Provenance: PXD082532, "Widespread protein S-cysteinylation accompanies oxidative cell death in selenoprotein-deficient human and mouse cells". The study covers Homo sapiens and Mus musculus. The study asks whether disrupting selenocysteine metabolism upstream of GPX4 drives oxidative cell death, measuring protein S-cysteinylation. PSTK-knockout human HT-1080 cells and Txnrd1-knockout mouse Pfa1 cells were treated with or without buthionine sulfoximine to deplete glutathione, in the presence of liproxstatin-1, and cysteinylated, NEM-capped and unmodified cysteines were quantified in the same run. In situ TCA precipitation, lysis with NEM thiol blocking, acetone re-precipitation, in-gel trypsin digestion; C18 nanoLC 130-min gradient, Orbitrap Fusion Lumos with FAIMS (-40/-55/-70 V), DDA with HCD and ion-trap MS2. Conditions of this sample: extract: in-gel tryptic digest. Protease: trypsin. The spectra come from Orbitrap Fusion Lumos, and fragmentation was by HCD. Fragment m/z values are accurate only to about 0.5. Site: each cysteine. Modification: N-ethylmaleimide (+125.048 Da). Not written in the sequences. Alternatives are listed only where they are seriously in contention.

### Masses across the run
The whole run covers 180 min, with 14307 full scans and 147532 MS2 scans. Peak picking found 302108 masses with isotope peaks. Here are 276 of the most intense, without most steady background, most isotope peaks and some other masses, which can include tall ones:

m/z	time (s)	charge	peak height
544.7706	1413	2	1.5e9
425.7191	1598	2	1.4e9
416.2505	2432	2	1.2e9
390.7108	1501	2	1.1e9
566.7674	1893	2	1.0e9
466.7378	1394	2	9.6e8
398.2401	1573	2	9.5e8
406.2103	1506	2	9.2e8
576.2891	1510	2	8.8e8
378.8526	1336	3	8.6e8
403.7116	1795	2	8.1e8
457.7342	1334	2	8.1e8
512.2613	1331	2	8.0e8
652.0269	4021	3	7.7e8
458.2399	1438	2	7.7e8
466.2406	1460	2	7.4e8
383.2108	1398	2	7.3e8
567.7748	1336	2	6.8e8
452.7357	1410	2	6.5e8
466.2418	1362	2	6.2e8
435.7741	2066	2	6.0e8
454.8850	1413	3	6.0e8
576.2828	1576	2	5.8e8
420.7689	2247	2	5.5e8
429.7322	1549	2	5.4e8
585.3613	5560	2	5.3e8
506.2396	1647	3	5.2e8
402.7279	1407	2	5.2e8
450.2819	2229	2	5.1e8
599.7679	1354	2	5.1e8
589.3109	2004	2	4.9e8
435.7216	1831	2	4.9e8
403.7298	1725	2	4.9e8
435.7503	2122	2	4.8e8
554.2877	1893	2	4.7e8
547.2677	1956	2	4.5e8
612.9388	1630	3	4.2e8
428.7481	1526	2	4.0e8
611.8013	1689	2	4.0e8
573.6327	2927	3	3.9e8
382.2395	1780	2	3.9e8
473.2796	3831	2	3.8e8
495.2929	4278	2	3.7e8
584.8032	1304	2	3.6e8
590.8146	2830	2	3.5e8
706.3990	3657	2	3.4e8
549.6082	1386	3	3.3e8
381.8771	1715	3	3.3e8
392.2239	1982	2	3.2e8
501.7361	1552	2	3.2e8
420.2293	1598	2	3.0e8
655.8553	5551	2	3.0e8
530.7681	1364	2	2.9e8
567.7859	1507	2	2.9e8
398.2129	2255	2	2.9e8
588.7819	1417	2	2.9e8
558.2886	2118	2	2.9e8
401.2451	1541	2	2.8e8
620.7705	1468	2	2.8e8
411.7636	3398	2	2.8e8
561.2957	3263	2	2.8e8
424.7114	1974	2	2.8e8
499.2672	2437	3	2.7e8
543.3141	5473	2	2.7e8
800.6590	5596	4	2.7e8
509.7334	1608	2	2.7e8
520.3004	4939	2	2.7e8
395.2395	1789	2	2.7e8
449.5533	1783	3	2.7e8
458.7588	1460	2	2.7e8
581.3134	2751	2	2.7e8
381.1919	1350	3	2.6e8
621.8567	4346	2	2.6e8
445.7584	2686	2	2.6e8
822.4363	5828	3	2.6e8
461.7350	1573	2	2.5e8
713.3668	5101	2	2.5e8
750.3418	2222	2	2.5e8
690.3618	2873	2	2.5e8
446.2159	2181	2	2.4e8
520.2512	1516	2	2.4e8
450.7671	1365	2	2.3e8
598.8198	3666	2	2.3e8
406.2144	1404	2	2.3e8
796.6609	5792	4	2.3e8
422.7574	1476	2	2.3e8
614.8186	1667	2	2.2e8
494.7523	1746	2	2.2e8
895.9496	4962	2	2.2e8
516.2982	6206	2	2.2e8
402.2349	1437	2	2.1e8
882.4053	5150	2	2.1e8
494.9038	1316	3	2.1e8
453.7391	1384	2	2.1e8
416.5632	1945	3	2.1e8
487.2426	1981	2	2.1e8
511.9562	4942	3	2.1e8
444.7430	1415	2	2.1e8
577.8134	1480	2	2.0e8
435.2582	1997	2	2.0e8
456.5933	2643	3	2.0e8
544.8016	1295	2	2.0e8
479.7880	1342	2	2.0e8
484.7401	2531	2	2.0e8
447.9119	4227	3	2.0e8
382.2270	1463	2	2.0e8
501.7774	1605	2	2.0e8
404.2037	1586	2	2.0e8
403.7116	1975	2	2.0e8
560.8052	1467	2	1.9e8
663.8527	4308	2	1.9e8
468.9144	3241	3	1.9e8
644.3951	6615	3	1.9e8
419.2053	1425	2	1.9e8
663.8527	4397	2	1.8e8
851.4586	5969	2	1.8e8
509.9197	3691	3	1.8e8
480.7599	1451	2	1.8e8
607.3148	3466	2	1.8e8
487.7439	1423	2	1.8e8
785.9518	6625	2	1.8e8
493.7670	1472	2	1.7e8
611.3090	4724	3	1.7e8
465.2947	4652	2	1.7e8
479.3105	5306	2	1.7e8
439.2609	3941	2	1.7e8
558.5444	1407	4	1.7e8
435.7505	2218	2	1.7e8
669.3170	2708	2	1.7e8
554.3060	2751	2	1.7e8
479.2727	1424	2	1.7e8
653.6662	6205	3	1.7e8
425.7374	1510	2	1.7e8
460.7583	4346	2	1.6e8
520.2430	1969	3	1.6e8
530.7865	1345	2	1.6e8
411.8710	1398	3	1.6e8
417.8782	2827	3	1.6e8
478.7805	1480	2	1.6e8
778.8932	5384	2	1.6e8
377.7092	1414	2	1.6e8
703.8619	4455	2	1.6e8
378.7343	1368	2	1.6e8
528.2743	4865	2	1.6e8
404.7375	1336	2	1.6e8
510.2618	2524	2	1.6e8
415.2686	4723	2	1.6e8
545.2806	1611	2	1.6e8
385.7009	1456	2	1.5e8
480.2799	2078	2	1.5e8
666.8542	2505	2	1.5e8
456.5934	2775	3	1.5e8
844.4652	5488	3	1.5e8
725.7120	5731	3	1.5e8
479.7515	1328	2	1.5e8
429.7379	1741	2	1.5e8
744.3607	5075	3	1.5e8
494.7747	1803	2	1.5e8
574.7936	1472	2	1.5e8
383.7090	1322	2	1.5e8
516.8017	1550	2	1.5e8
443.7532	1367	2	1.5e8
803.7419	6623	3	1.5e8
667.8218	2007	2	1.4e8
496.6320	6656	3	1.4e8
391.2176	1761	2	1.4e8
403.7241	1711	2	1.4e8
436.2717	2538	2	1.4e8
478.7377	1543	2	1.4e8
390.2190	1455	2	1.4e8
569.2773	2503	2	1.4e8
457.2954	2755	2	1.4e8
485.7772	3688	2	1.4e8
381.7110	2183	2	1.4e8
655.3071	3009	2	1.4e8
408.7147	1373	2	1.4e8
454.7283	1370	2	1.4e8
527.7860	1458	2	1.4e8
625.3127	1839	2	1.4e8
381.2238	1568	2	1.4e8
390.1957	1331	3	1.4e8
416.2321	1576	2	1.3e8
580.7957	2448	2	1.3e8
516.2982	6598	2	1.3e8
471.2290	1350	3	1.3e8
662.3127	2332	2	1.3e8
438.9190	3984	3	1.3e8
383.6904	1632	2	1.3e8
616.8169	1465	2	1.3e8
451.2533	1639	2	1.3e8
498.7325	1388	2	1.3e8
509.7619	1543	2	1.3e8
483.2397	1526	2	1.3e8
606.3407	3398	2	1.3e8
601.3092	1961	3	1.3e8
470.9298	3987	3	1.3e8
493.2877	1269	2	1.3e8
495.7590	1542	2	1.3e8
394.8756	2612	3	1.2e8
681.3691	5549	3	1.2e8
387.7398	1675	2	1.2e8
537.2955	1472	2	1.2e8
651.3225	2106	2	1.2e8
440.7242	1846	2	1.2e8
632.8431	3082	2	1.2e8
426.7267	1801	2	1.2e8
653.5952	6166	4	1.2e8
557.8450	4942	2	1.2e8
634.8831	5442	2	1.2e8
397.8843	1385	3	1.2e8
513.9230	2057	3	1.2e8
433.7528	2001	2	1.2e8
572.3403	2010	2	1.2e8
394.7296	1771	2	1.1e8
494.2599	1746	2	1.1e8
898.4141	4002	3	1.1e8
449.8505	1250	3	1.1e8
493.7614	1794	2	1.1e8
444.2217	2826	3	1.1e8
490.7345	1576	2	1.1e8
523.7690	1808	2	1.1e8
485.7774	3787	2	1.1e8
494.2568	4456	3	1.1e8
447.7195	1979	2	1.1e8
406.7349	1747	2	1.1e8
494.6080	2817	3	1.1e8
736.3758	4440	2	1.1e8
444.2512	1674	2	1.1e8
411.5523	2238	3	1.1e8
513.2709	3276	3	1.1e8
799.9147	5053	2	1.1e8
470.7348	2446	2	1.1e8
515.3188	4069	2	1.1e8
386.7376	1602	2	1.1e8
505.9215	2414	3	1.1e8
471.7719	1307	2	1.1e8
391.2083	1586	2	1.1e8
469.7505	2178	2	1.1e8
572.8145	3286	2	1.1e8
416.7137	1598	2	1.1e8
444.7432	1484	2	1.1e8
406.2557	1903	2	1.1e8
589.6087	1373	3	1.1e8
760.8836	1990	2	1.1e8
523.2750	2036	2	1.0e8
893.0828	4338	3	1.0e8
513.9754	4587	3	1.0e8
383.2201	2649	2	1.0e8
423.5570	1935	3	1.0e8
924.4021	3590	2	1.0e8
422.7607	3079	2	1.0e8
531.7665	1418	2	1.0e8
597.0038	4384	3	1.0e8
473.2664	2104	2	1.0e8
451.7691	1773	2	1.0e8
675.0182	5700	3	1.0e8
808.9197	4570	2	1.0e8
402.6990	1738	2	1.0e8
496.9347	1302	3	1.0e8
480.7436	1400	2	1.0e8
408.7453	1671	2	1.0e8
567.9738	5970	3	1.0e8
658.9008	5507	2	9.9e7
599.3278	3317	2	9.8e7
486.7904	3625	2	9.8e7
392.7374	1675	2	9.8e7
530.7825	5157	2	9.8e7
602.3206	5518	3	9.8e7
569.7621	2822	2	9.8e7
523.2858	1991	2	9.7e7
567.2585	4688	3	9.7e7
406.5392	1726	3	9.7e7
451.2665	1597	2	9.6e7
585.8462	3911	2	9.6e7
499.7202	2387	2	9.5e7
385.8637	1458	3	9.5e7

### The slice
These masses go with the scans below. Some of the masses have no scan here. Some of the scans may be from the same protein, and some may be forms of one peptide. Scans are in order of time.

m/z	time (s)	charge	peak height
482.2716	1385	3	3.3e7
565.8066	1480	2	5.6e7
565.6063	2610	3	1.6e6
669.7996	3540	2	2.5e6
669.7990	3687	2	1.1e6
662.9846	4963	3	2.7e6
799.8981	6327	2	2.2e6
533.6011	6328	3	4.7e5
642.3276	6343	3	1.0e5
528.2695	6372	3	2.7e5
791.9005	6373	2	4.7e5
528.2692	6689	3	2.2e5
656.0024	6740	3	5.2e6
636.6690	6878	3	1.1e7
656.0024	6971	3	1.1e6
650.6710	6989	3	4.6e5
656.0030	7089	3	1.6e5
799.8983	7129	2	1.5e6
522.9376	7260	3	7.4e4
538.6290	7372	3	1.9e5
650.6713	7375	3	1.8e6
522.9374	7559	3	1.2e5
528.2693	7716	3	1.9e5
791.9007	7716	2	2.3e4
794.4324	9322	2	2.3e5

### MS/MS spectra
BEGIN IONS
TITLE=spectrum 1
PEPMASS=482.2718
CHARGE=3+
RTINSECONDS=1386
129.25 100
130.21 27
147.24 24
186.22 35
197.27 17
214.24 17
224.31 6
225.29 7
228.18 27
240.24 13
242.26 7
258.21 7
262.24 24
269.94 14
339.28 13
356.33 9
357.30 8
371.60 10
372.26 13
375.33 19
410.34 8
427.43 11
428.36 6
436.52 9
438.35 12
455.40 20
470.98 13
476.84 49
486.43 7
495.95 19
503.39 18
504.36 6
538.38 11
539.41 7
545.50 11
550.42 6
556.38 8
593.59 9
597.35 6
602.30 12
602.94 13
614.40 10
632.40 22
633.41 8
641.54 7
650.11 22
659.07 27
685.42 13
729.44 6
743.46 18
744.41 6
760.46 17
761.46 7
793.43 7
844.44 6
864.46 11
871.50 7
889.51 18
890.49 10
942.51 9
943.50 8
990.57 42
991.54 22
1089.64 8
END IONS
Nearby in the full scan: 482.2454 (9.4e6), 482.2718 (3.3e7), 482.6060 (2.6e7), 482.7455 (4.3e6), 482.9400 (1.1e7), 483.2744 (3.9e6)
Candidates:
* KLNVTEQEKIDK | near certain
From: Alpha-enolase (ENO1, P06733, Homo sapiens)
Ion assignments: y1-H2O+ (129.25), y1+ (147.24), a2+ (214.24), b2-H2O+ (224.31), b2-NH3+ (225.29), b4++ (228.18), b2+ (242.26), y2+ (262.24), b3-NH3+ (339.28), b3+ (356.33), y3+ (375.33), b4-NH3+ (438.35), b4+ (455.40), y4-NH3+ (486.43), y8++ (495.95), y4+ (503.39), y4+ isotope (504.36), b5-H2O+ (538.38), y9++ (545.50), b5+ (556.38), y10++ (602.30), y5-H2O+ (614.40), y5+ (632.40), y5+ isotope (633.41), b11++ or y11-H2O++ (650.11), y11++ (659.07), b6+ (685.42), y6-NH3+ (743.46), y6-NH3+ isotope (744.41), y6+ (760.46), y6+ isotope (761.46), y7-H2O+ (871.50), y7+ (889.51), y7+ isotope (890.49), b8+ (942.51), y8+ (990.57), y8+ isotope (991.54), y9+ (1089.64)

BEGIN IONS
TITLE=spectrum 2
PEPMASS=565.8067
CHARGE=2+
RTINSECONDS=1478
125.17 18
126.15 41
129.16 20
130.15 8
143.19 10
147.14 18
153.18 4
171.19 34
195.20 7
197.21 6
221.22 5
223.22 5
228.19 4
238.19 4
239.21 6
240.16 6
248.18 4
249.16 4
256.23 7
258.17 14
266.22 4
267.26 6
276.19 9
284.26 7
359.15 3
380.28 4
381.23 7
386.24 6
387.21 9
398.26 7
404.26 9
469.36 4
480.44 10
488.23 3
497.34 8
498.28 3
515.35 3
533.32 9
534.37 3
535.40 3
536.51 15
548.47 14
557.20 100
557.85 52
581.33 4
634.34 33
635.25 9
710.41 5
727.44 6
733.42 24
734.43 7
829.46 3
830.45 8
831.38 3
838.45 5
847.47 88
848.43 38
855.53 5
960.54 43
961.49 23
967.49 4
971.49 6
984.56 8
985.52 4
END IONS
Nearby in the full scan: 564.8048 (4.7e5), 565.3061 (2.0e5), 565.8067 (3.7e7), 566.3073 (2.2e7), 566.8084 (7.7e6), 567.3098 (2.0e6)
Candidates:
* [Acetyl]-KLNVTEQEK | very likely
From: Alpha-enolase (ENO1, P06733, Homo sapiens)
Ion assignments: y1-H2O+ (129.16), a1+ (143.19), y1+ (147.14), b1+ (171.19), a2+ (256.23), y2-H2O+ or y4-H2O++ (258.17), b2-H2O+ (266.22), y2+ (276.19), b2+ (284.26), b3-H2O+ (380.28), b3-NH3+ (381.23), y3-H2O+ (386.24), y3-NH3+ (387.21), b3+ (398.26), y3+ (404.26), a4+ (469.36), b4+ (497.34), b4+ isotope (498.28), y4-H2O+ (515.35), y4+ (533.32), y4+ isotope (534.37), precursor-H2O++ (557.20), b5-NH3+ (581.33), y5+ (634.34), y5+ isotope (635.25), b6-NH3+ (710.41), b6+ (727.44), y6+ (733.42), y6+ isotope (734.43), y7-H2O+ (829.46), y7-NH3+ (830.45), y7-NH3+ isotope (831.38), b7-NH3+ (838.45), y7+ (847.47), y7+ isotope (848.43), b7+ (855.53), y8+ (960.54), y8+ isotope (961.49), b8-NH3+ (967.49), b8+ (984.56), b8+ isotope (985.52)

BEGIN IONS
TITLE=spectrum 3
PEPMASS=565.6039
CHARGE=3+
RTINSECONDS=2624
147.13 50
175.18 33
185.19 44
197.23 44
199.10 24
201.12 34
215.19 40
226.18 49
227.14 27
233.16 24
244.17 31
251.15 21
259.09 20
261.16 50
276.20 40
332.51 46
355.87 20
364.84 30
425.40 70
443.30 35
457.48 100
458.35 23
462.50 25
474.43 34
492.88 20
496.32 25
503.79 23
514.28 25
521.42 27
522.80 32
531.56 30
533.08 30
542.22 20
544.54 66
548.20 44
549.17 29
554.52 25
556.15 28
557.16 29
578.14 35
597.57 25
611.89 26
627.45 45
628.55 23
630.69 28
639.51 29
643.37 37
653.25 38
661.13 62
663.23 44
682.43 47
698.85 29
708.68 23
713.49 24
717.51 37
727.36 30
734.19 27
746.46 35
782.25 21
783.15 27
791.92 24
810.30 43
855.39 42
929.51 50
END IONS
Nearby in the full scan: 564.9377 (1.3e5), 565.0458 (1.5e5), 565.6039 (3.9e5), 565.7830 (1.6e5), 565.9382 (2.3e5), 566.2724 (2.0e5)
Candidates:
* [Acetyl]-IDKLMIEM[Oxidation]DGTENK | likely
From: Alpha-enolase (ENO1, P06733, Homo sapiens), if the peptide is right
Ion assignments: y1+ (147.13), y2+ (261.16), b7++ (443.30), y5+ (548.20), b5+ (643.37), b11++ (653.25), y6+ (663.23), y7+ (810.30)

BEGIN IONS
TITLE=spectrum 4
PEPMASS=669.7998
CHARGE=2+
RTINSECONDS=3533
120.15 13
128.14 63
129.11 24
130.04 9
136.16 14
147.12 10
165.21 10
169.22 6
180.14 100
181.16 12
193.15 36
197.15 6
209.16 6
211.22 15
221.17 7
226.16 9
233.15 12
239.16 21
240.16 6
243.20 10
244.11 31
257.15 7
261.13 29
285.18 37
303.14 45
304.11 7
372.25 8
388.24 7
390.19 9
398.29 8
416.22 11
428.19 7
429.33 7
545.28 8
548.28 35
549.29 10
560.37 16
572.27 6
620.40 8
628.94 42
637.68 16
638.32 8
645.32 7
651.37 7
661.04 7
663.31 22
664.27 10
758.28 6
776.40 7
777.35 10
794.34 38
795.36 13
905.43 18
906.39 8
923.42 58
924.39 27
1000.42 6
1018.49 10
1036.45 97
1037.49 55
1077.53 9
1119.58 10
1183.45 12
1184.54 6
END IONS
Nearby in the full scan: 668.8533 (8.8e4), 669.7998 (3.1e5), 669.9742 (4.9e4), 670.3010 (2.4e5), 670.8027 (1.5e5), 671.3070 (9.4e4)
Candidates:
* [Acetyl]-LM[Oxidation]IEMDGTENK | very likely
From: Alpha-enolase (ENO1, P06733, Homo sapiens)
Ion assignments: a1+ (128.14), y1+ (147.12), y2-H2O+ (243.20), y2-NH3+ (244.11), y2+ (261.13), b2-H2O+ (285.18), b2+ (303.14), y3-H2O+ (372.25), a3+ (388.24), y3+ (390.19), b3-H2O+ (398.29), b3+ (416.22), b4+ (545.28), y5+ (548.28), y5+ isotope (549.29), y6-H2O+ (645.32), precursor-H2O++ (661.04), y6+ (663.31), y6+ isotope (664.27), y7-H2O+ (776.40), y7-NH3+ (777.35), y7+ (794.34), y7+ isotope (795.36), y8-H2O+ (905.43), y8+ (923.42), y8+ isotope (924.39), y9-H2O+ (1018.49), y9+ (1036.45), y9+ isotope (1037.49), y10+ (1183.45), y10+ isotope (1184.54)

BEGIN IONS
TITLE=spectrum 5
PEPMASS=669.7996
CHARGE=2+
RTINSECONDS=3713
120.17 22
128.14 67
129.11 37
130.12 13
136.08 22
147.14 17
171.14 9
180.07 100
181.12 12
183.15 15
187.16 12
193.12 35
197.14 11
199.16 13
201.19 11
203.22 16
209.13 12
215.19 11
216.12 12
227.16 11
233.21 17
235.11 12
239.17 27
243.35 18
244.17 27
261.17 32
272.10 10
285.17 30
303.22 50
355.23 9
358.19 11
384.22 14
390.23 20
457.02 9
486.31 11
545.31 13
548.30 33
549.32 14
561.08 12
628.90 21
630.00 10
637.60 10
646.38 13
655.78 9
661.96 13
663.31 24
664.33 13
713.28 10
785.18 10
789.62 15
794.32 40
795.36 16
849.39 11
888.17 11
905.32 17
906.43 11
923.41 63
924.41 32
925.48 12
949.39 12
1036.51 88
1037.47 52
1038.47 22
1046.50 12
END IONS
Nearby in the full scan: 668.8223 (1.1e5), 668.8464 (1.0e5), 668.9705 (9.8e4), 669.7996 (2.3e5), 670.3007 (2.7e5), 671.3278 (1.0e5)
Same precursor as scan 4, but 3 min later. Shared peaks include scan 4's y1+, y2+, y3+, y5+, y6+, y7+, y8+ and y9+.
Candidates:
* [Acetyl]-LM[Oxidation]IEMDGTENK | very likely
From: Alpha-enolase (ENO1, P06733, Homo sapiens)
Ion assignments: a1+ (128.14), y1+ (147.14), y2-NH3+ (244.17), y2+ (261.17), b2-H2O+ (285.17), b2+ (303.22), y3+ (390.23), b4+ (545.31), y5+ (548.30), y5+ isotope (549.32), y6+ (663.31), y6+ isotope (664.33), y7+ (794.32), y7+ isotope (795.36), y8+ (923.41), y8+ isotope (924.41), b8+ (949.39), y9+ (1036.51), y9+ isotope (1037.47)

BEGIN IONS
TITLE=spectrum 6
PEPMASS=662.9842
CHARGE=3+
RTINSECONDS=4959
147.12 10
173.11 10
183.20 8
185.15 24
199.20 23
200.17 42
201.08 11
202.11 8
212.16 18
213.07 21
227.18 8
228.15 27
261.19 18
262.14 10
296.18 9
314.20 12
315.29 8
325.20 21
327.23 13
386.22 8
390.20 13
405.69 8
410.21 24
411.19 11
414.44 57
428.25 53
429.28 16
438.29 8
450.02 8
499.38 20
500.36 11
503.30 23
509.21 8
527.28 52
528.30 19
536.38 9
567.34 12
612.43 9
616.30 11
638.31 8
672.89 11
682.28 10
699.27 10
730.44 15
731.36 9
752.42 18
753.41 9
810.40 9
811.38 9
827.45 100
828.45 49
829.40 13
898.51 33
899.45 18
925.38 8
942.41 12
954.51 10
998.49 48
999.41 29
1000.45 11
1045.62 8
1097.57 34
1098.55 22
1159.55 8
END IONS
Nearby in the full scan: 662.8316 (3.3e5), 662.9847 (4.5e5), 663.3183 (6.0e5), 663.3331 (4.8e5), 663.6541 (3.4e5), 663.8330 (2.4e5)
Candidates:
* [Delta:H(2)C(2)]-DATNVGDEGGFAPNILENK | very likely
From: Alpha-enolase (ENO1, P06733, Homo sapiens)
Ion assignments: y1+ (147.12), a2+ (185.15), b2+ (213.07), y2+ (261.19), b3-H2O+ (296.18), b3+ (314.20), y3+ (390.20), b4-H2O+ (410.21), y7++ (414.44), b4+ (428.25), b4+ isotope (429.28), y8++ (450.02), y4+ (503.30), b5-H2O+ (509.21), b5+ (527.28), b5+ isotope (528.30), b11-H2O++ (536.38), y5+ (616.30), b7-NH3+ (682.28), b7+ (699.27), y6+ (730.44), y6+ isotope (731.36), b8-H2O+ or y7-NH3+ (810.40), y7+ (827.45), y8+ (898.51), y8+ isotope (899.45), b10-NH3+ (925.38), b10+ (942.41), y9+ (1045.62), y11+ (1159.55)

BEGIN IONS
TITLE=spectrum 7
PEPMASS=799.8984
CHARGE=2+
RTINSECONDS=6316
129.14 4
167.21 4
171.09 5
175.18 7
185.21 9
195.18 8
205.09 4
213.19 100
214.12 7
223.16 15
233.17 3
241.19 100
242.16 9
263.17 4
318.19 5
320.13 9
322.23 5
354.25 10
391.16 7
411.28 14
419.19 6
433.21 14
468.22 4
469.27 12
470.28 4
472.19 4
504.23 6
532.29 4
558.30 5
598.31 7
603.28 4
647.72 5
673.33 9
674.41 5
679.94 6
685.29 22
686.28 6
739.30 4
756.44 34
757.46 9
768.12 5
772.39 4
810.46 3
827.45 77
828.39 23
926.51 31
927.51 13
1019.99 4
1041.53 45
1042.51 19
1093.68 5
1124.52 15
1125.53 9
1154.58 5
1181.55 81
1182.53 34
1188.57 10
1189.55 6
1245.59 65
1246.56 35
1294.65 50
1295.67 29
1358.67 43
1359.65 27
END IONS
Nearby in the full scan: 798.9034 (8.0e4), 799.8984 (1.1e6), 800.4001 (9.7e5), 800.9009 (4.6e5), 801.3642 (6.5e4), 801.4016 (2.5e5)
Candidates:
* [Acetyl]-VVIGM[Oxidation]DVAASEFFR | very likely
From: Alpha-enolase (ENO1, P06733, Homo sapiens)
Ion assignments: y1+ (175.18), a2+ (213.19), b2-H2O+ (223.16), b2+ (241.19), y2+ (322.23), b3+ (354.25), b4+ (411.28), y3+ (469.27), y3+ isotope (470.28), b5+ (558.30), y4+ (598.31), b6+ (673.33), b6+ isotope (674.41), y12++ (679.94), y5+ (685.29), y5+ isotope (686.28), y6-NH3+ (739.30), y6+ (756.44), y6+ isotope (757.46), b7+ (772.39), y7-NH3+ (810.46), y7+ (827.45), y7+ isotope (828.39), y8+ (926.51), y8+ isotope (927.51), y9+ (1041.53), y9+ isotope (1042.51), y10+ (1188.57), y10+ isotope (1189.55), y11+ (1245.59), y11+ isotope (1246.56), y12+ (1358.67), y12+ isotope (1359.65)

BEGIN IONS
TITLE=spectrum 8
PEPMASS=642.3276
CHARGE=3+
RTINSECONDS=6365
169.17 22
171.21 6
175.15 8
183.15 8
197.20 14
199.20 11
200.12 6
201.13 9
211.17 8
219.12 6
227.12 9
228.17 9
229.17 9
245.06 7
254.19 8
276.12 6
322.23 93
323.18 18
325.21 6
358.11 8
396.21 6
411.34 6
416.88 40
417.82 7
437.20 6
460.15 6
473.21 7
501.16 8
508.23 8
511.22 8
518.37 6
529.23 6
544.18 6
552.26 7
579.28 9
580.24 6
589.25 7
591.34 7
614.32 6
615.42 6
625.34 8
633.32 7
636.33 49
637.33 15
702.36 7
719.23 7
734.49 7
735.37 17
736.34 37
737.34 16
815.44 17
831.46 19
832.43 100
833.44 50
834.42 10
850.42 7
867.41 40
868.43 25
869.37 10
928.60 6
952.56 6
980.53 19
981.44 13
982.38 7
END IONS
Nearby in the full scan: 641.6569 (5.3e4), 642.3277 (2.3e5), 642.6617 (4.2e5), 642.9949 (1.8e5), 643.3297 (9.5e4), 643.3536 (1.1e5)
Candidates:
* LAM[Oxidation]QEFMILPVGAAN[Deamidated]FR | very likely
From: Alpha-enolase (ENO1, P06733, Homo sapiens)
Ion assignments: y1+ (175.15), y3++ (219.12), y2+ (322.23), y8++ (416.88), y3+ (437.20), b4+ (460.15), y9++ (473.21), y4+ (508.23), y5+ (579.28), b5+ (589.25), y6+ (636.33), y6+ isotope (637.33), y7+ (735.37), b6+ (736.34), b6+ isotope (737.34), y8-NH3+ (815.44), y8+ (832.43), y8+ isotope (833.44), b7-NH3+ (850.42), b7+ (867.41), b7+ isotope (868.43), b8+ (980.53), b8+ isotope (981.44)

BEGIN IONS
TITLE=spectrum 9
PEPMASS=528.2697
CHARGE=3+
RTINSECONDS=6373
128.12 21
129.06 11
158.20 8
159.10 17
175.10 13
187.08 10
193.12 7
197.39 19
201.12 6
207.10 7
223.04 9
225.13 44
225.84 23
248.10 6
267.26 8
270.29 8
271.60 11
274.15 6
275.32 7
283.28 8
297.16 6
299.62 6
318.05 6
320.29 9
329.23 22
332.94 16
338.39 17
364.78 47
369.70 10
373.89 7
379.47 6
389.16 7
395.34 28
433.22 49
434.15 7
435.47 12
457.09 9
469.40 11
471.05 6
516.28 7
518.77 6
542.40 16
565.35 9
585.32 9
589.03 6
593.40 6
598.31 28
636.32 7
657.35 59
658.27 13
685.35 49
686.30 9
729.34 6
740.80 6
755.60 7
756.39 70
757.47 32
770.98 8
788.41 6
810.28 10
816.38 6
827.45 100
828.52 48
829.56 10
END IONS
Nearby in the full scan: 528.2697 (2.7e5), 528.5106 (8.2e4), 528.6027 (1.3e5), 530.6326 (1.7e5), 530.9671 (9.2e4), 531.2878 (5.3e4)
Compared with scan 7, this peptide measures about 15.99 Da lighter. Shared peaks include that scan's y1+, y3+, y4+ and y5+. Moved by the same mass: that scan's b2+ to 225.13, b3+ to 338.39, b4+ to 395.34, b5+ to 542.40, b6+ to 657.35.
Candidates:
* [Delta:H(2)C(2)]-VVIGM[Oxidation]DVAASEFFR | very likely
From: Alpha-enolase (ENO1, P06733, Homo sapiens)
Ion assignments: y1+ (175.10), b2-H2O+ (207.10), b2+ (225.13), b3-H2O+ (320.29), b3+ (338.39), b4+ (395.34), y3+ (469.40), b5+ (542.40), y4+ (598.31), b6+ (657.35), b6+ isotope (658.27), y5+ (685.35), y5+ isotope (686.30), y13++ (729.34), y6+ or b7+ (756.39), y7+ or b8+ (827.45)

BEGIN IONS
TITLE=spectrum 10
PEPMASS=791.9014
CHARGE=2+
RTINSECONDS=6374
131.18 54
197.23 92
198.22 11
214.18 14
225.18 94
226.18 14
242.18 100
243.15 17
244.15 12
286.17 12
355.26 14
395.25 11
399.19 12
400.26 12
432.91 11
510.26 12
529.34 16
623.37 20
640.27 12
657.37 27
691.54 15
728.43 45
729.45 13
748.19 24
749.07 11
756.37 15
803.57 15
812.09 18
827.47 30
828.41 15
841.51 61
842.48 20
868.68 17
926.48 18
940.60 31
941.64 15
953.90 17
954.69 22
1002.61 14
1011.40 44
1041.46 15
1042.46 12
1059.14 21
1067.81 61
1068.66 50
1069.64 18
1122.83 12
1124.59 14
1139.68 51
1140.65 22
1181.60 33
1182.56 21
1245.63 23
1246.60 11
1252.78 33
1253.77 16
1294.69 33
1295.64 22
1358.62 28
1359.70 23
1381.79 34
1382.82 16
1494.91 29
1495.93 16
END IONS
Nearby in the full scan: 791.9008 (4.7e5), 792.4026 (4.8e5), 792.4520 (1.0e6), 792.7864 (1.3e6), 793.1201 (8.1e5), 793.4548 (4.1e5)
The same neutral mass as scan 9, in a different charge state and at about the same time. Recurring here: that scan's b2+, b4+ and b6+.
Candidates:
* [Delta:H(2)C(2)]-VVIGM[Oxidation]DVAASEFFR | likely
From: Alpha-enolase (ENO1, P06733, Homo sapiens), if the peptide is right
Ion assignments: a2+ (197.23), b2+ (225.18), b4+ (395.25), y11++ (623.37), b6+ (657.37), y6+ (756.37), y7+ (827.47), y7+ isotope (828.41), y8+ (926.48), y9+ (1041.46), y9+ isotope (1042.46), y11+ (1245.63), y11+ isotope (1246.60), y12+ (1358.62), y12+ isotope (1359.70)

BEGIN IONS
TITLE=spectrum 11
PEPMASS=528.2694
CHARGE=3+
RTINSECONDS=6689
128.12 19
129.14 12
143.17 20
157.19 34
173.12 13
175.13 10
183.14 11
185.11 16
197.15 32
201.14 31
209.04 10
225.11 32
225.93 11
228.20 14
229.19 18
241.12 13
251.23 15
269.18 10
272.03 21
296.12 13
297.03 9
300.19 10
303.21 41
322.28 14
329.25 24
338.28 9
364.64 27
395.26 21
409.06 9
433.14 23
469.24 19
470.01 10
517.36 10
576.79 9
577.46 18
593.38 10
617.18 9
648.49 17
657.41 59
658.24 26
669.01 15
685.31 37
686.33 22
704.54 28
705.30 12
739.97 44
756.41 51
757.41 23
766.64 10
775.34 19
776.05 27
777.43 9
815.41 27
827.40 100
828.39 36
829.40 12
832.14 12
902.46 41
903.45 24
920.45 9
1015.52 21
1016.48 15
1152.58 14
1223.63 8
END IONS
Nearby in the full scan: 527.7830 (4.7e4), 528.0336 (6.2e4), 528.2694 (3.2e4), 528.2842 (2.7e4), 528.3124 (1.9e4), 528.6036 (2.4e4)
Same precursor as scan 9, but 5 min later. Recurring here: that scan's b2+, b3+, b4+, b6+, y1+, y3+ and y5+.
Candidates:
* [Delta:H(2)C(2)]-VVIGM[Oxidation]DVAASEFFR | very likely
From: Alpha-enolase (ENO1, P06733, Homo sapiens)
Ion assignments: y1-H2O+ (157.19), y1+ (175.13), a2+ (197.15), b2+ (225.11), y2+ (322.28), b3+ (338.28), b4+ (395.26), y3+ (469.24), b6+ (657.41), b6+ isotope (658.24), y5+ (685.31), y6+ or b7+ (756.41), y7+ or b8+ (827.40)

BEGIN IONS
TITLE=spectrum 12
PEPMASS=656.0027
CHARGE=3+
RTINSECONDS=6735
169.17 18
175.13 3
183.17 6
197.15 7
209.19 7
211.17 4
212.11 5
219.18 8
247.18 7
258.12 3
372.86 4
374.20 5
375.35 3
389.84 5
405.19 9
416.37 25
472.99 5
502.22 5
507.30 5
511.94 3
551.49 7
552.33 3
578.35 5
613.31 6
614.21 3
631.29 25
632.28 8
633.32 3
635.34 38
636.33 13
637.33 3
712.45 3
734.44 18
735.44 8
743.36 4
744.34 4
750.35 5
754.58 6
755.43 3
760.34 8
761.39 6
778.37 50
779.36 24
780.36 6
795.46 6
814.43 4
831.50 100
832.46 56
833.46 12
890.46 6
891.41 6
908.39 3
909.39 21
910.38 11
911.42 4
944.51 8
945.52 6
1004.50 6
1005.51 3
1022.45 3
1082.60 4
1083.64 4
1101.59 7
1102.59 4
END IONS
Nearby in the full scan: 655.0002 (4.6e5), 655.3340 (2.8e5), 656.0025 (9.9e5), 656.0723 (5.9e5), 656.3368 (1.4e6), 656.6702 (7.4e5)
Candidates:
* [Acetyl]-LAM[Oxidation]QEFMILPVGAANFR | likely
From: Alpha-enolase (ENO1, P06733, Homo sapiens), if the peptide is right
Ion assignments: y1+ (175.13), b2-H2O+ (209.19), b3+ (374.20), y8++ (416.37), y9++ (472.99), b4+ (502.22), y4+ (507.30), b8++ (511.94), y5+ (578.35), b5-H2O+ (613.31), b5+ (631.29), b5+ isotope (632.28), y6+ (635.34), y6+ isotope (636.33), y7+ (734.44), y7+ isotope (735.44), b6-H2O+ (760.34), b6+ (778.37), b6+ isotope (779.36), y8+ (831.50), y8+ isotope (832.46), b7+ (909.39), b7+ isotope (910.38), y9+ (944.51), b8-H2O+ (1004.50), b8-H2O+ isotope (1005.51), b8+ (1022.45)

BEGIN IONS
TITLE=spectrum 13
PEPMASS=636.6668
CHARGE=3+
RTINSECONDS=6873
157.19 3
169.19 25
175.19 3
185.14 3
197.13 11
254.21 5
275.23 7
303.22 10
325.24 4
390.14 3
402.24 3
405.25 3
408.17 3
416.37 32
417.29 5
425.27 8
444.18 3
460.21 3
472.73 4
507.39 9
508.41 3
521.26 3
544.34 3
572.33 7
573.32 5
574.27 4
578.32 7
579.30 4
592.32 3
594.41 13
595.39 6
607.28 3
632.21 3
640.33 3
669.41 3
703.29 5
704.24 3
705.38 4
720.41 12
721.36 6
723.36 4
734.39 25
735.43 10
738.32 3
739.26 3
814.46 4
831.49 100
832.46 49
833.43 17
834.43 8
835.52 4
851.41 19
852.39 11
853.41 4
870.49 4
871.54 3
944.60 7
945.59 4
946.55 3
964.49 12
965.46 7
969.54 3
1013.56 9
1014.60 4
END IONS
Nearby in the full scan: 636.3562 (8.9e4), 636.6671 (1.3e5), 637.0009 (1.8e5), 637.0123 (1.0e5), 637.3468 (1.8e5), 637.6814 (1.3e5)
Candidates:
* LAMQEFMILPVGAANFR | near certain
From: Alpha-enolase (ENO1, P06733, Homo sapiens)
Ion assignments: y1+ (175.19), b2+ (185.14), y4++ (254.21), y8++ (416.37), b4+ (444.18), y4+ (507.39), y4+ isotope (508.41), y5+ (578.32), y5+ isotope (579.30), b6+ (720.41), b6+ isotope (721.36), y7+ (734.39), y7+ isotope (735.43), y8-NH3+ (814.46), y8+ (831.49), y8+ isotope (832.46), b7+ (851.41), b7+ isotope (852.39), y9+ (944.60), y9+ isotope (945.59), b8+ (964.49), b8+ isotope (965.46)

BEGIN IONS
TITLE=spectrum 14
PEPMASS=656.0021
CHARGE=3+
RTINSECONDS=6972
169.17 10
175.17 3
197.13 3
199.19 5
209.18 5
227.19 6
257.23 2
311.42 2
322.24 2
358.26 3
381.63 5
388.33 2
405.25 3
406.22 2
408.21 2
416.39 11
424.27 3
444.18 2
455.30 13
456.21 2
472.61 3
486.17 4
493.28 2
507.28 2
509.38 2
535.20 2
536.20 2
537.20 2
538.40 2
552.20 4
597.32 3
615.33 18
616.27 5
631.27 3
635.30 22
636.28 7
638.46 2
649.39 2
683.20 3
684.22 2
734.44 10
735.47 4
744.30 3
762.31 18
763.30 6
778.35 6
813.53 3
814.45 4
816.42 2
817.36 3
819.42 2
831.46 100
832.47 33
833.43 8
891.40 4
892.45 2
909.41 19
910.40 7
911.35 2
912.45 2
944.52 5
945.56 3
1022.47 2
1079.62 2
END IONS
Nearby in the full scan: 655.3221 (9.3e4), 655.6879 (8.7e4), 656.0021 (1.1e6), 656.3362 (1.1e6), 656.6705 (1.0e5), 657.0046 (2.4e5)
Relative to scan 8, the neutral mass is about 41.02 Da heavier. Recurring here: that scan's y1+, y2+ and y8++.
Candidates:
* [Acetyl]-LAMQEFM[Oxidation]ILPVGAANFR | very likely
From: Alpha-enolase (ENO1, P06733, Homo sapiens)
Ion assignments: y1+ (175.17), a2+ (199.19), b2-H2O+ (209.18), b2+ (227.19), y2+ (322.24), b3+ (358.26), y8++ (416.39), b7++ (455.30), b4+ (486.17), y4+ (507.28), b5-H2O+ (597.32), b5+ (615.33), b5+ isotope (616.27), y6+ (635.30), y6+ isotope (636.28), y7+ (734.44), y7+ isotope (735.47), b6-H2O+ (744.30), b6+ (762.31), b6+ isotope (763.30), y8+ (831.46), y8+ isotope (832.47), b7-H2O+ (891.40), b7+ (909.41), b7+ isotope (910.40), y9+ (944.52), y9+ isotope (945.56), b8+ (1022.47)

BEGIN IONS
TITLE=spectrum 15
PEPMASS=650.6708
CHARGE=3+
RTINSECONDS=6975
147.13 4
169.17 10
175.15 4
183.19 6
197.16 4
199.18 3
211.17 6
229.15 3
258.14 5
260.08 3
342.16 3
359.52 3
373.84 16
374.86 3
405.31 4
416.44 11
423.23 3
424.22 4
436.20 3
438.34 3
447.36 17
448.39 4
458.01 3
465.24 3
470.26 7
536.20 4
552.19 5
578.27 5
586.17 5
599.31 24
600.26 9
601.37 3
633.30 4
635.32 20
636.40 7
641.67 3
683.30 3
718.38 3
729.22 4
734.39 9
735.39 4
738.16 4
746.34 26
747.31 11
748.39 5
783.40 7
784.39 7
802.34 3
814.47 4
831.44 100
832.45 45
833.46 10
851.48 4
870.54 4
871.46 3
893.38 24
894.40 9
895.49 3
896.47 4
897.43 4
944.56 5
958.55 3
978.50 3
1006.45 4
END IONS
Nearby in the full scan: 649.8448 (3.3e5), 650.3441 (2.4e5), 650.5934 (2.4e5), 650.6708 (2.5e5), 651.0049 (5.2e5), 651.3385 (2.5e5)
Relative to scan 14, the neutral mass is about 15.99 Da lighter. The peaks in common include that scan's y1+, y6+, y7+, y8+, y8++ and y9+. Moved by the same mass: scan 14's b2+ to 211.17, b3+ to 342.16, b4+ to 470.26, b5+ to 599.31, b6+ to 746.34.
Candidates:
* [Delta:H(2)C(2)]-LAMQEFM[Oxidation]ILPVGAANFR | very likely
From: Alpha-enolase (ENO1, P06733, Homo sapiens)
Ion assignments: y1+ (175.15), a2+ (183.19), b2+ (211.17), b3+ (342.16), b6++ (373.84), y8++ (416.44), y3+ (436.20), b7++ (447.36), b4+ (470.26), y5+ (578.27), b5+ (599.31), b5+ isotope (600.26), y6+ (635.32), y6+ isotope (636.40), y7+ (734.39), y7+ isotope (735.39), b6+ (746.34), b6+ isotope (747.31), y8+ (831.44), y8+ isotope (832.45), y15++ (870.54), b7+ (893.38), b7+ isotope (894.40), y9+ (944.56), b8+ (1006.45)

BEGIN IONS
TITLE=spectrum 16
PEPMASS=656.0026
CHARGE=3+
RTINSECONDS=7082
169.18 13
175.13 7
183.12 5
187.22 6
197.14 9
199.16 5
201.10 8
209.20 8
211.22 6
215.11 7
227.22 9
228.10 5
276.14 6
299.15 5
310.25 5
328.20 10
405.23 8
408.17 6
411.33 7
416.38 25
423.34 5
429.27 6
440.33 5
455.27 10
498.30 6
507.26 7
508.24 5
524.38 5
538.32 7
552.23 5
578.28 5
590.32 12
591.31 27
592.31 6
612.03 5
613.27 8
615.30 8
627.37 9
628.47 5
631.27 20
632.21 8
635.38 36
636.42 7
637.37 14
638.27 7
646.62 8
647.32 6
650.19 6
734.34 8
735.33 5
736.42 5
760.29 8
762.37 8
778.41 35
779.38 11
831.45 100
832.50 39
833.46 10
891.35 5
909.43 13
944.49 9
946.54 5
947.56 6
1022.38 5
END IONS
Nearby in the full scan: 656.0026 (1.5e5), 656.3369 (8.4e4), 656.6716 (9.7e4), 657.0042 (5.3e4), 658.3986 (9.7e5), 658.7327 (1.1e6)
Same precursor as scan 14, but 2 min later. A modification may sit on another residue here, which would move the fragments between the two sites. Shared peaks include that scan's b7++, y1+, y4+, y6+, y7+, y8+, y8++ and y9+.
Candidates:
* [Acetyl]-LAM[Oxidation]QEFMILPVGAANFR | likely
From: Alpha-enolase (ENO1, P06733, Homo sapiens), if the peptide is right
Ion assignments: y1+ (175.13), a2+ (199.16), b2-H2O+ (209.20), b2+ (227.22), y8++ (416.38), b7++ (455.27), y4+ (507.26), y5+ (578.28), b5-H2O+ (613.27), b5+ (631.27), b5+ isotope (632.21), y6+ (635.38), y6+ isotope (636.42), y7+ (734.34), b6-H2O+ (760.29), b6+ (778.41), b6+ isotope (779.38), y8+ (831.45), y8+ isotope (832.50), b7+ (909.43), y9+ (944.49)

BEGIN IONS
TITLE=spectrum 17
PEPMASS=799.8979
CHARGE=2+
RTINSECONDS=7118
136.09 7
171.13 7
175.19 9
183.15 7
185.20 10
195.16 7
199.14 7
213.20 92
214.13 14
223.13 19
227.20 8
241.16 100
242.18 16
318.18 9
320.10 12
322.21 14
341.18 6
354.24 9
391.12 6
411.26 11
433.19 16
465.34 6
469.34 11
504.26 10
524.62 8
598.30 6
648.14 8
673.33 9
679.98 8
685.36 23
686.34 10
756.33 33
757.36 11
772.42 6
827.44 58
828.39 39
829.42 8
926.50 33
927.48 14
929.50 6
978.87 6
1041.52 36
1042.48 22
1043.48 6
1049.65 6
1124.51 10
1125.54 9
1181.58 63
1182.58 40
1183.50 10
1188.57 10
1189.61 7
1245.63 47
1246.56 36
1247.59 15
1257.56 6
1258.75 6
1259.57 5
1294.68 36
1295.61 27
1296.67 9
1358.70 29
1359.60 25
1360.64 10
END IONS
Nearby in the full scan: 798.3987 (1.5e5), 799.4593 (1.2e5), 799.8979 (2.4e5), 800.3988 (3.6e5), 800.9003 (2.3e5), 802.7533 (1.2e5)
Same precursor as scan 7, but 13 min later. The peaks in common include that scan's y6+, y7+, y8+, y9+, y10+, y11+, y12+ and y12++.
Candidates:
* [Acetyl]-VVIGM[Oxidation]DVAASEFFR | likely
From: Alpha-enolase (ENO1, P06733, Homo sapiens), if the peptide is right
Ion assignments: y1+ (175.19), a2+ (213.20), b2-H2O+ (223.13), b2+ (241.16), y2+ (322.21), b3+ (354.24), b4+ (411.26), y3+ (469.34), y4+ (598.30), b6+ (673.33), y12++ (679.98), y5+ (685.36), y5+ isotope (686.34), y6+ (756.33), y6+ isotope (757.36), b7+ (772.42), y7+ (827.44), y7+ isotope (828.39), y8+ (926.50), y8+ isotope (927.48), y9+ (1041.52), y9+ isotope (1042.48), y10+ (1188.57), y10+ isotope (1189.61), y11+ (1245.63), y11+ isotope (1246.56), y12+ (1358.70), y12+ isotope (1359.60)

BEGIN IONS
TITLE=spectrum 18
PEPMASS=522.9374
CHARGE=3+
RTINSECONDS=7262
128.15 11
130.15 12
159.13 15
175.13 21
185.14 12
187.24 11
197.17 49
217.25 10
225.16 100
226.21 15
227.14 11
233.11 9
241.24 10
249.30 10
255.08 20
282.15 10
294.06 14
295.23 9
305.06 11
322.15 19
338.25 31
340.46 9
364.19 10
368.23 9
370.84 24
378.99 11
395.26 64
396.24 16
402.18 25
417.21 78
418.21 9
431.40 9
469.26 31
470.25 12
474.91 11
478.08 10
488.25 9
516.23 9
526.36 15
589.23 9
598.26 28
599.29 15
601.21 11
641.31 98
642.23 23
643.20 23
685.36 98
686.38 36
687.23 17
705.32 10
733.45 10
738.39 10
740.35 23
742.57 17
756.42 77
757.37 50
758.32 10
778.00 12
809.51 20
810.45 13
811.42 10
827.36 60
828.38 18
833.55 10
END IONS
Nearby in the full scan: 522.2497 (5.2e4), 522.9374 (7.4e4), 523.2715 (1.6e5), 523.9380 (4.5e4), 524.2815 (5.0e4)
Compared with scan 11, the neutral mass is about 16.00 Da lighter. Recurring here: that scan's b2+, b3+, b4+, y1+, y2+, y3+ and y5+. Shifted by that mass: scan 11's b6+ to 641.31.
Candidates:
* [Delta:H(2)C(2)]-VVIGMDVAASEFFR | very likely
From: Alpha-enolase (ENO1, P06733, Homo sapiens)
Ion assignments: y1+ (175.13), a2+ (197.17), b2+ (225.16), y2+ (322.15), b3+ (338.25), b7++ (370.84), b4+ (395.26), b4+ isotope (396.24), y3+ (469.26), y3+ isotope (470.25), b5+ (526.36), y4+ (598.26), b6+ (641.31), b6+ isotope (642.23), y5+ (685.36), y5+ isotope (686.38), y6-H2O+ (738.39), b7+ (740.35), y6+ (756.42), y7+ (827.36), y7+ isotope (828.38)

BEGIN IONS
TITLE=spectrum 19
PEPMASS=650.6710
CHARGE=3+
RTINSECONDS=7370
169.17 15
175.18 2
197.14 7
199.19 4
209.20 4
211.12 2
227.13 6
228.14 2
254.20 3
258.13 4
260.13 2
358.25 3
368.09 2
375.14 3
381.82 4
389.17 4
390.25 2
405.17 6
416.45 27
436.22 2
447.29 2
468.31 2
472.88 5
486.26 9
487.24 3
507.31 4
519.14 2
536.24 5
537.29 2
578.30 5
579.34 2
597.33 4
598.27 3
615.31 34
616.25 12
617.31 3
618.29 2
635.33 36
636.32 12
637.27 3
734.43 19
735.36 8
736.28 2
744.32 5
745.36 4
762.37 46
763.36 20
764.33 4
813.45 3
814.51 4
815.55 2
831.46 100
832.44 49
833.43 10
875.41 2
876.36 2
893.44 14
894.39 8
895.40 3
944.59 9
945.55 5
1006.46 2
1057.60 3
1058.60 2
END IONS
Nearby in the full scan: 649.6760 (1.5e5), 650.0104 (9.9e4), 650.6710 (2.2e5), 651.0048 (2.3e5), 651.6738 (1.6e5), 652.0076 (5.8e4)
Same precursor as scan 15, but 7 min later. A modification may sit on another residue here, which would move the fragments between the two sites. The peaks in common include scan 15's y1+, y3+, y5+, y6+, y7+, y8+, y8++ and y9+.
Candidates:
* [Delta:H(2)C(2)]-LAM[Oxidation]QEFMILPVGAANFR | very likely
From: Alpha-enolase (ENO1, P06733, Homo sapiens)
Ion assignments: y1+ (175.18), b2+ (211.12), y4++ (254.20), b3+ (358.25), y8++ (416.45), y3+ (436.22), y9++ (472.88), b4+ (486.26), b4+ isotope (487.24), y4+ (507.31), y5+ (578.30), y5+ isotope (579.34), b5-H2O+ (597.33), b5+ (615.31), b5+ isotope (616.25), y6+ (635.33), y6+ isotope (636.32), y7+ (734.43), y7+ isotope (735.36), b6-H2O+ (744.32), b6+ (762.37), b6+ isotope (763.36), y8+ (831.46), y8+ isotope (832.44), b7+ (893.44), b7+ isotope (894.39), y9+ (944.59), y9+ isotope (945.55), b8+ (1006.46), y10+ (1057.60), y10+ isotope (1058.60)

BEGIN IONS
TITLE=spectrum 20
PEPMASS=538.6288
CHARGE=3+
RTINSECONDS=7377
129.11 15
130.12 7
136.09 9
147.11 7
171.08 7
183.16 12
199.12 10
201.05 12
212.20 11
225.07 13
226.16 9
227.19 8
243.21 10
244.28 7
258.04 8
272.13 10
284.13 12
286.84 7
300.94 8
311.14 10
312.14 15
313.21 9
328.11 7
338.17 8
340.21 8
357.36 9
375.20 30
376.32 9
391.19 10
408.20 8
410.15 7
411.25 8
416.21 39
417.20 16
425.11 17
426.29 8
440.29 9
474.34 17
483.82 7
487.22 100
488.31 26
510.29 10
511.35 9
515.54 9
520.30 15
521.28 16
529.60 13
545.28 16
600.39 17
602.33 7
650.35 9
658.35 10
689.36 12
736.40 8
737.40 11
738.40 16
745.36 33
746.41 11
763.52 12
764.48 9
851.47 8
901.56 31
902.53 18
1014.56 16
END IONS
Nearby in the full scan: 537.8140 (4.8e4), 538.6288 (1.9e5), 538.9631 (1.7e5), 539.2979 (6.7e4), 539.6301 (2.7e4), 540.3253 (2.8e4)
Candidates:
* [Delta:H(2)C(2)]-FGANAILGVSLAVCK | very likely
From: Alpha-enolase (ENO1, P06733, Homo sapiens) (or a close relative)
Ion assignments: y1-H2O+ (129.11), y1+ (147.11), b3-H2O+ (284.13), b7++ (357.36), y2+ (375.20), y2+ isotope (376.32), b4+ (416.21), y3+ (474.34), b5+ (487.22), b5+ isotope (488.31), y4+ (545.28), y5+ (658.35), y6+ (745.36), y6+ isotope (746.41), b9-H2O+ (851.47), y8+ (901.56), y8+ isotope (902.53), y9+ (1014.56)

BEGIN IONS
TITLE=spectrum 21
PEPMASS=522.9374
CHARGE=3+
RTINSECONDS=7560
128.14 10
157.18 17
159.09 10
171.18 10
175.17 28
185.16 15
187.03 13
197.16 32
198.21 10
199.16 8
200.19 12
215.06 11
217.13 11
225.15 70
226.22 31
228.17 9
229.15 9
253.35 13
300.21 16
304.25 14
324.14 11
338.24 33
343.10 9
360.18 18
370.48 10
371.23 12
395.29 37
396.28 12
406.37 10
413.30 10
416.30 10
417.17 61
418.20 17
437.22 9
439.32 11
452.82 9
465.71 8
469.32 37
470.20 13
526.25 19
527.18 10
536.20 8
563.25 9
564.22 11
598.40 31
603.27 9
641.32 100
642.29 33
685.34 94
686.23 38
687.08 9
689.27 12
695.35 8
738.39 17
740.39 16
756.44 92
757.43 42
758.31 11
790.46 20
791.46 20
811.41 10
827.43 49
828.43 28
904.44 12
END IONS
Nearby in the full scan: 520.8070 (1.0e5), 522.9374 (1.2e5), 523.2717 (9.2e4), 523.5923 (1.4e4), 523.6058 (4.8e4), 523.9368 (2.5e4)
Same precursor as scan 18, but 5 min later. The peaks in common include scan 18's b6+, b7+, y1+, y3+, y4+, y5+, y6+ and y7+.
Candidates:
* [Delta:H(2)C(2)]-VVIGMDVAASEFFR | very likely
From: Alpha-enolase (ENO1, P06733, Homo sapiens)
Ion assignments: y1+ (175.17), a2+ (197.16), b2+ (225.15), b3+ (338.24), b4+ (395.29), b4+ isotope (396.28), b8++ (406.37), y3+ (469.32), y3+ isotope (470.20), b5+ (526.25), y4+ (598.40), b6+ (641.32), b6+ isotope (642.29), y5+ (685.34), y5+ isotope (686.23), y6-H2O+ (738.39), b7+ (740.39), y6+ (756.44), y6+ isotope (757.43), b8+ (811.41), y7+ (827.43), y7+ isotope (828.43)

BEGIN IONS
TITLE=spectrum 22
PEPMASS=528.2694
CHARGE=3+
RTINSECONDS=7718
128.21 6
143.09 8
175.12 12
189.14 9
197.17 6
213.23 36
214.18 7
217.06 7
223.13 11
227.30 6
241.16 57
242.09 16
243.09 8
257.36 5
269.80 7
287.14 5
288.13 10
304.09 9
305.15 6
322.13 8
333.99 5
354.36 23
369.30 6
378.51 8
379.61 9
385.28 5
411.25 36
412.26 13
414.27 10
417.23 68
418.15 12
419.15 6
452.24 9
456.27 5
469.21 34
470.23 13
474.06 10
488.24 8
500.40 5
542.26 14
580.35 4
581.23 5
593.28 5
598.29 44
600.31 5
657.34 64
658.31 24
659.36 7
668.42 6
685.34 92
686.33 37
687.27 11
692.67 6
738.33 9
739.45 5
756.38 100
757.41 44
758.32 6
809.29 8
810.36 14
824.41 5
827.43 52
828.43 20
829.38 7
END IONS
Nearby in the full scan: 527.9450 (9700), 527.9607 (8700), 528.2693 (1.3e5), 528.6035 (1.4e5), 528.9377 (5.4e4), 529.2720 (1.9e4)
Against scan 7, this peptide measures about 16.00 Da lighter. Shared peaks include scan 7's b3+, b4+, y1+, y2+, y3+, y4+, y5+ and y6+. Moved by the same mass: scan 7's b5+ to 542.26, b6+ to 657.34.
Candidates:
* [Acetyl]-VVIGMDVAASEFFR | very likely
From: Alpha-enolase (ENO1, P06733, Homo sapiens)
Ion assignments: y1+ (175.12), a2+ (213.23), b2-H2O+ (223.13), b2+ (241.16), y2-H2O+ (304.09), y2+ (322.13), b3+ (354.36), b4+ (411.25), b4+ isotope (412.26), y7++ or b8++ (414.27), y3-NH3+ (452.24), y3+ (469.21), y3+ isotope (470.23), b5+ (542.26), y4-H2O+ (580.35), y4-NH3+ (581.23), y4+ (598.29), b6+ (657.34), b6+ isotope (658.31), y5+ (685.34), y5+ isotope (686.33), y6+ (756.38), y6+ isotope (757.41), y7-NH3+ (810.36), y7+ or b8+ (827.43)

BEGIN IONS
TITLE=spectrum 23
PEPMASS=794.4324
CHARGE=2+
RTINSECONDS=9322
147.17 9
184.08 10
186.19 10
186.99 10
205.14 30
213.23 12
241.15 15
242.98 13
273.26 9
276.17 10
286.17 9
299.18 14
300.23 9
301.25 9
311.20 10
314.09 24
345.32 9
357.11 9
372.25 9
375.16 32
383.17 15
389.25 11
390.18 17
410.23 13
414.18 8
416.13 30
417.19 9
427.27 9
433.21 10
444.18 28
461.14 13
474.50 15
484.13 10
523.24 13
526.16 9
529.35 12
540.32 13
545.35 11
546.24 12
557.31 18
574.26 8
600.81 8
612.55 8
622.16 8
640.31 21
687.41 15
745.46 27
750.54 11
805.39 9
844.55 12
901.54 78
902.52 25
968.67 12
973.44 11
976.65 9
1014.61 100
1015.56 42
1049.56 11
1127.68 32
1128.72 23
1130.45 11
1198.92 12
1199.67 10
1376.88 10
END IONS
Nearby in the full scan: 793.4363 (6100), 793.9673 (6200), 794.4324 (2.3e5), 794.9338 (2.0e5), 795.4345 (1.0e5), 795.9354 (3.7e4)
Against scan 20, this peptide measures about 26.01 Da lighter. Recurring here: scan 20's y1+, y2+, y4+, y6+, y8+ and y9+. Moved by the same mass: scan 20's b4+ to 390.18, b5+ to 461.14.
Candidates:
* FGANAILGVSLAVCK | near certain
From: Alpha-enolase (ENO1, P06733, Homo sapiens) (or a close relative)
Ion assignments: y1+ (147.17), b2+ (205.14), b3+ (276.17), y2-H2O+ (357.11), b4-H2O+ (372.25), y2+ (375.16), b4+ (390.18), a5+ (433.21), b5-NH3+ (444.18), b5+ (461.14), y4+ (545.35), a6+ (546.24), b6-NH3+ (557.31), b6+ (574.26), y5-H2O+ (640.31), b7+ (687.41), y6+ (745.46), y7+ (844.55), y8+ (901.54), y8+ isotope (902.52), y9+ (1014.61), y9+ isotope (1015.56), y10+ (1127.68), y10+ isotope (1128.72)

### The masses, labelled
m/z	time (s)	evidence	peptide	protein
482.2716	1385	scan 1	KLNVTEQEKIDK	ENO1
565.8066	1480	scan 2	[Acetyl]-KLNVTEQEK	ENO1
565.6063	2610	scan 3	[Acetyl]-IDKLMIEM[Oxidation]DGTENK (uncertain)	ENO1, if the peptide is right
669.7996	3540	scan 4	[Acetyl]-LM[Oxidation]IEMDGTENK	ENO1
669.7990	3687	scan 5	[Acetyl]-LM[Oxidation]IEMDGTENK	ENO1
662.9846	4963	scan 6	[Delta:H(2)C(2)]-DATNVGDEGGFAPNILENK	ENO1
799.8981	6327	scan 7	[Acetyl]-VVIGM[Oxidation]DVAASEFFR	ENO1
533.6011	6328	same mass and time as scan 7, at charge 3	[Acetyl]-VVIGM[Oxidation]DVAASEFFR	ENO1
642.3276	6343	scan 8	LAM[Oxidation]QEFMILPVGAAN[Deamidated]FR	ENO1
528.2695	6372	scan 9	[Delta:H(2)C(2)]-VVIGM[Oxidation]DVAASEFFR	ENO1
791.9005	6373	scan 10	[Delta:H(2)C(2)]-VVIGM[Oxidation]DVAASEFFR (uncertain)	ENO1, if the peptide is right
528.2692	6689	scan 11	[Delta:H(2)C(2)]-VVIGM[Oxidation]DVAASEFFR	ENO1
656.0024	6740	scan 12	[Acetyl]-LAM[Oxidation]QEFMILPVGAANFR (uncertain)	ENO1, if the peptide is right
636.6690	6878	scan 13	LAMQEFMILPVGAANFR	ENO1
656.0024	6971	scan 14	[Acetyl]-LAMQEFM[Oxidation]ILPVGAANFR	ENO1
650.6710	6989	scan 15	[Delta:H(2)C(2)]-LAMQEFM[Oxidation]ILPVGAANFR	ENO1
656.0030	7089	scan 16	[Acetyl]-LAM[Oxidation]QEFMILPVGAANFR (uncertain)	ENO1, if the peptide is right
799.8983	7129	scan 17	[Acetyl]-VVIGM[Oxidation]DVAASEFFR (uncertain)	ENO1, if the peptide is right
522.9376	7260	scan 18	[Delta:H(2)C(2)]-VVIGMDVAASEFFR	ENO1
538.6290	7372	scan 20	[Delta:H(2)C(2)]-FGANAILGVSLAVCK	ENO1 (or a close relative)
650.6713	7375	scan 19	[Delta:H(2)C(2)]-LAM[Oxidation]QEFMILPVGAANFR	ENO1
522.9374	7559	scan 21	[Delta:H(2)C(2)]-VVIGMDVAASEFFR	ENO1
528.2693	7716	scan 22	[Acetyl]-VVIGMDVAASEFFR	ENO1
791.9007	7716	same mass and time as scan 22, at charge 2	[Acetyl]-VVIGMDVAASEFFR	ENO1
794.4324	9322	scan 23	FGANAILGVSLAVCK	ENO1 (or a close relative)

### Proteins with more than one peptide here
- Scans 1, 2, 4, 5, 6, 7, 8, 9, 11, 13, 14, 15, 18, 19, 20, 21, 22 and 23: 7 peptides of Alpha-enolase (ENO1, P06733, Homo sapiens). These scans cover residues 81-103, 106-120, 163-179, 203-221 and 240-253 of its 434 residues. 1 of the peptides could also come from a close relative. Scans 3, 10, 12, 16 and 17 may belong here too.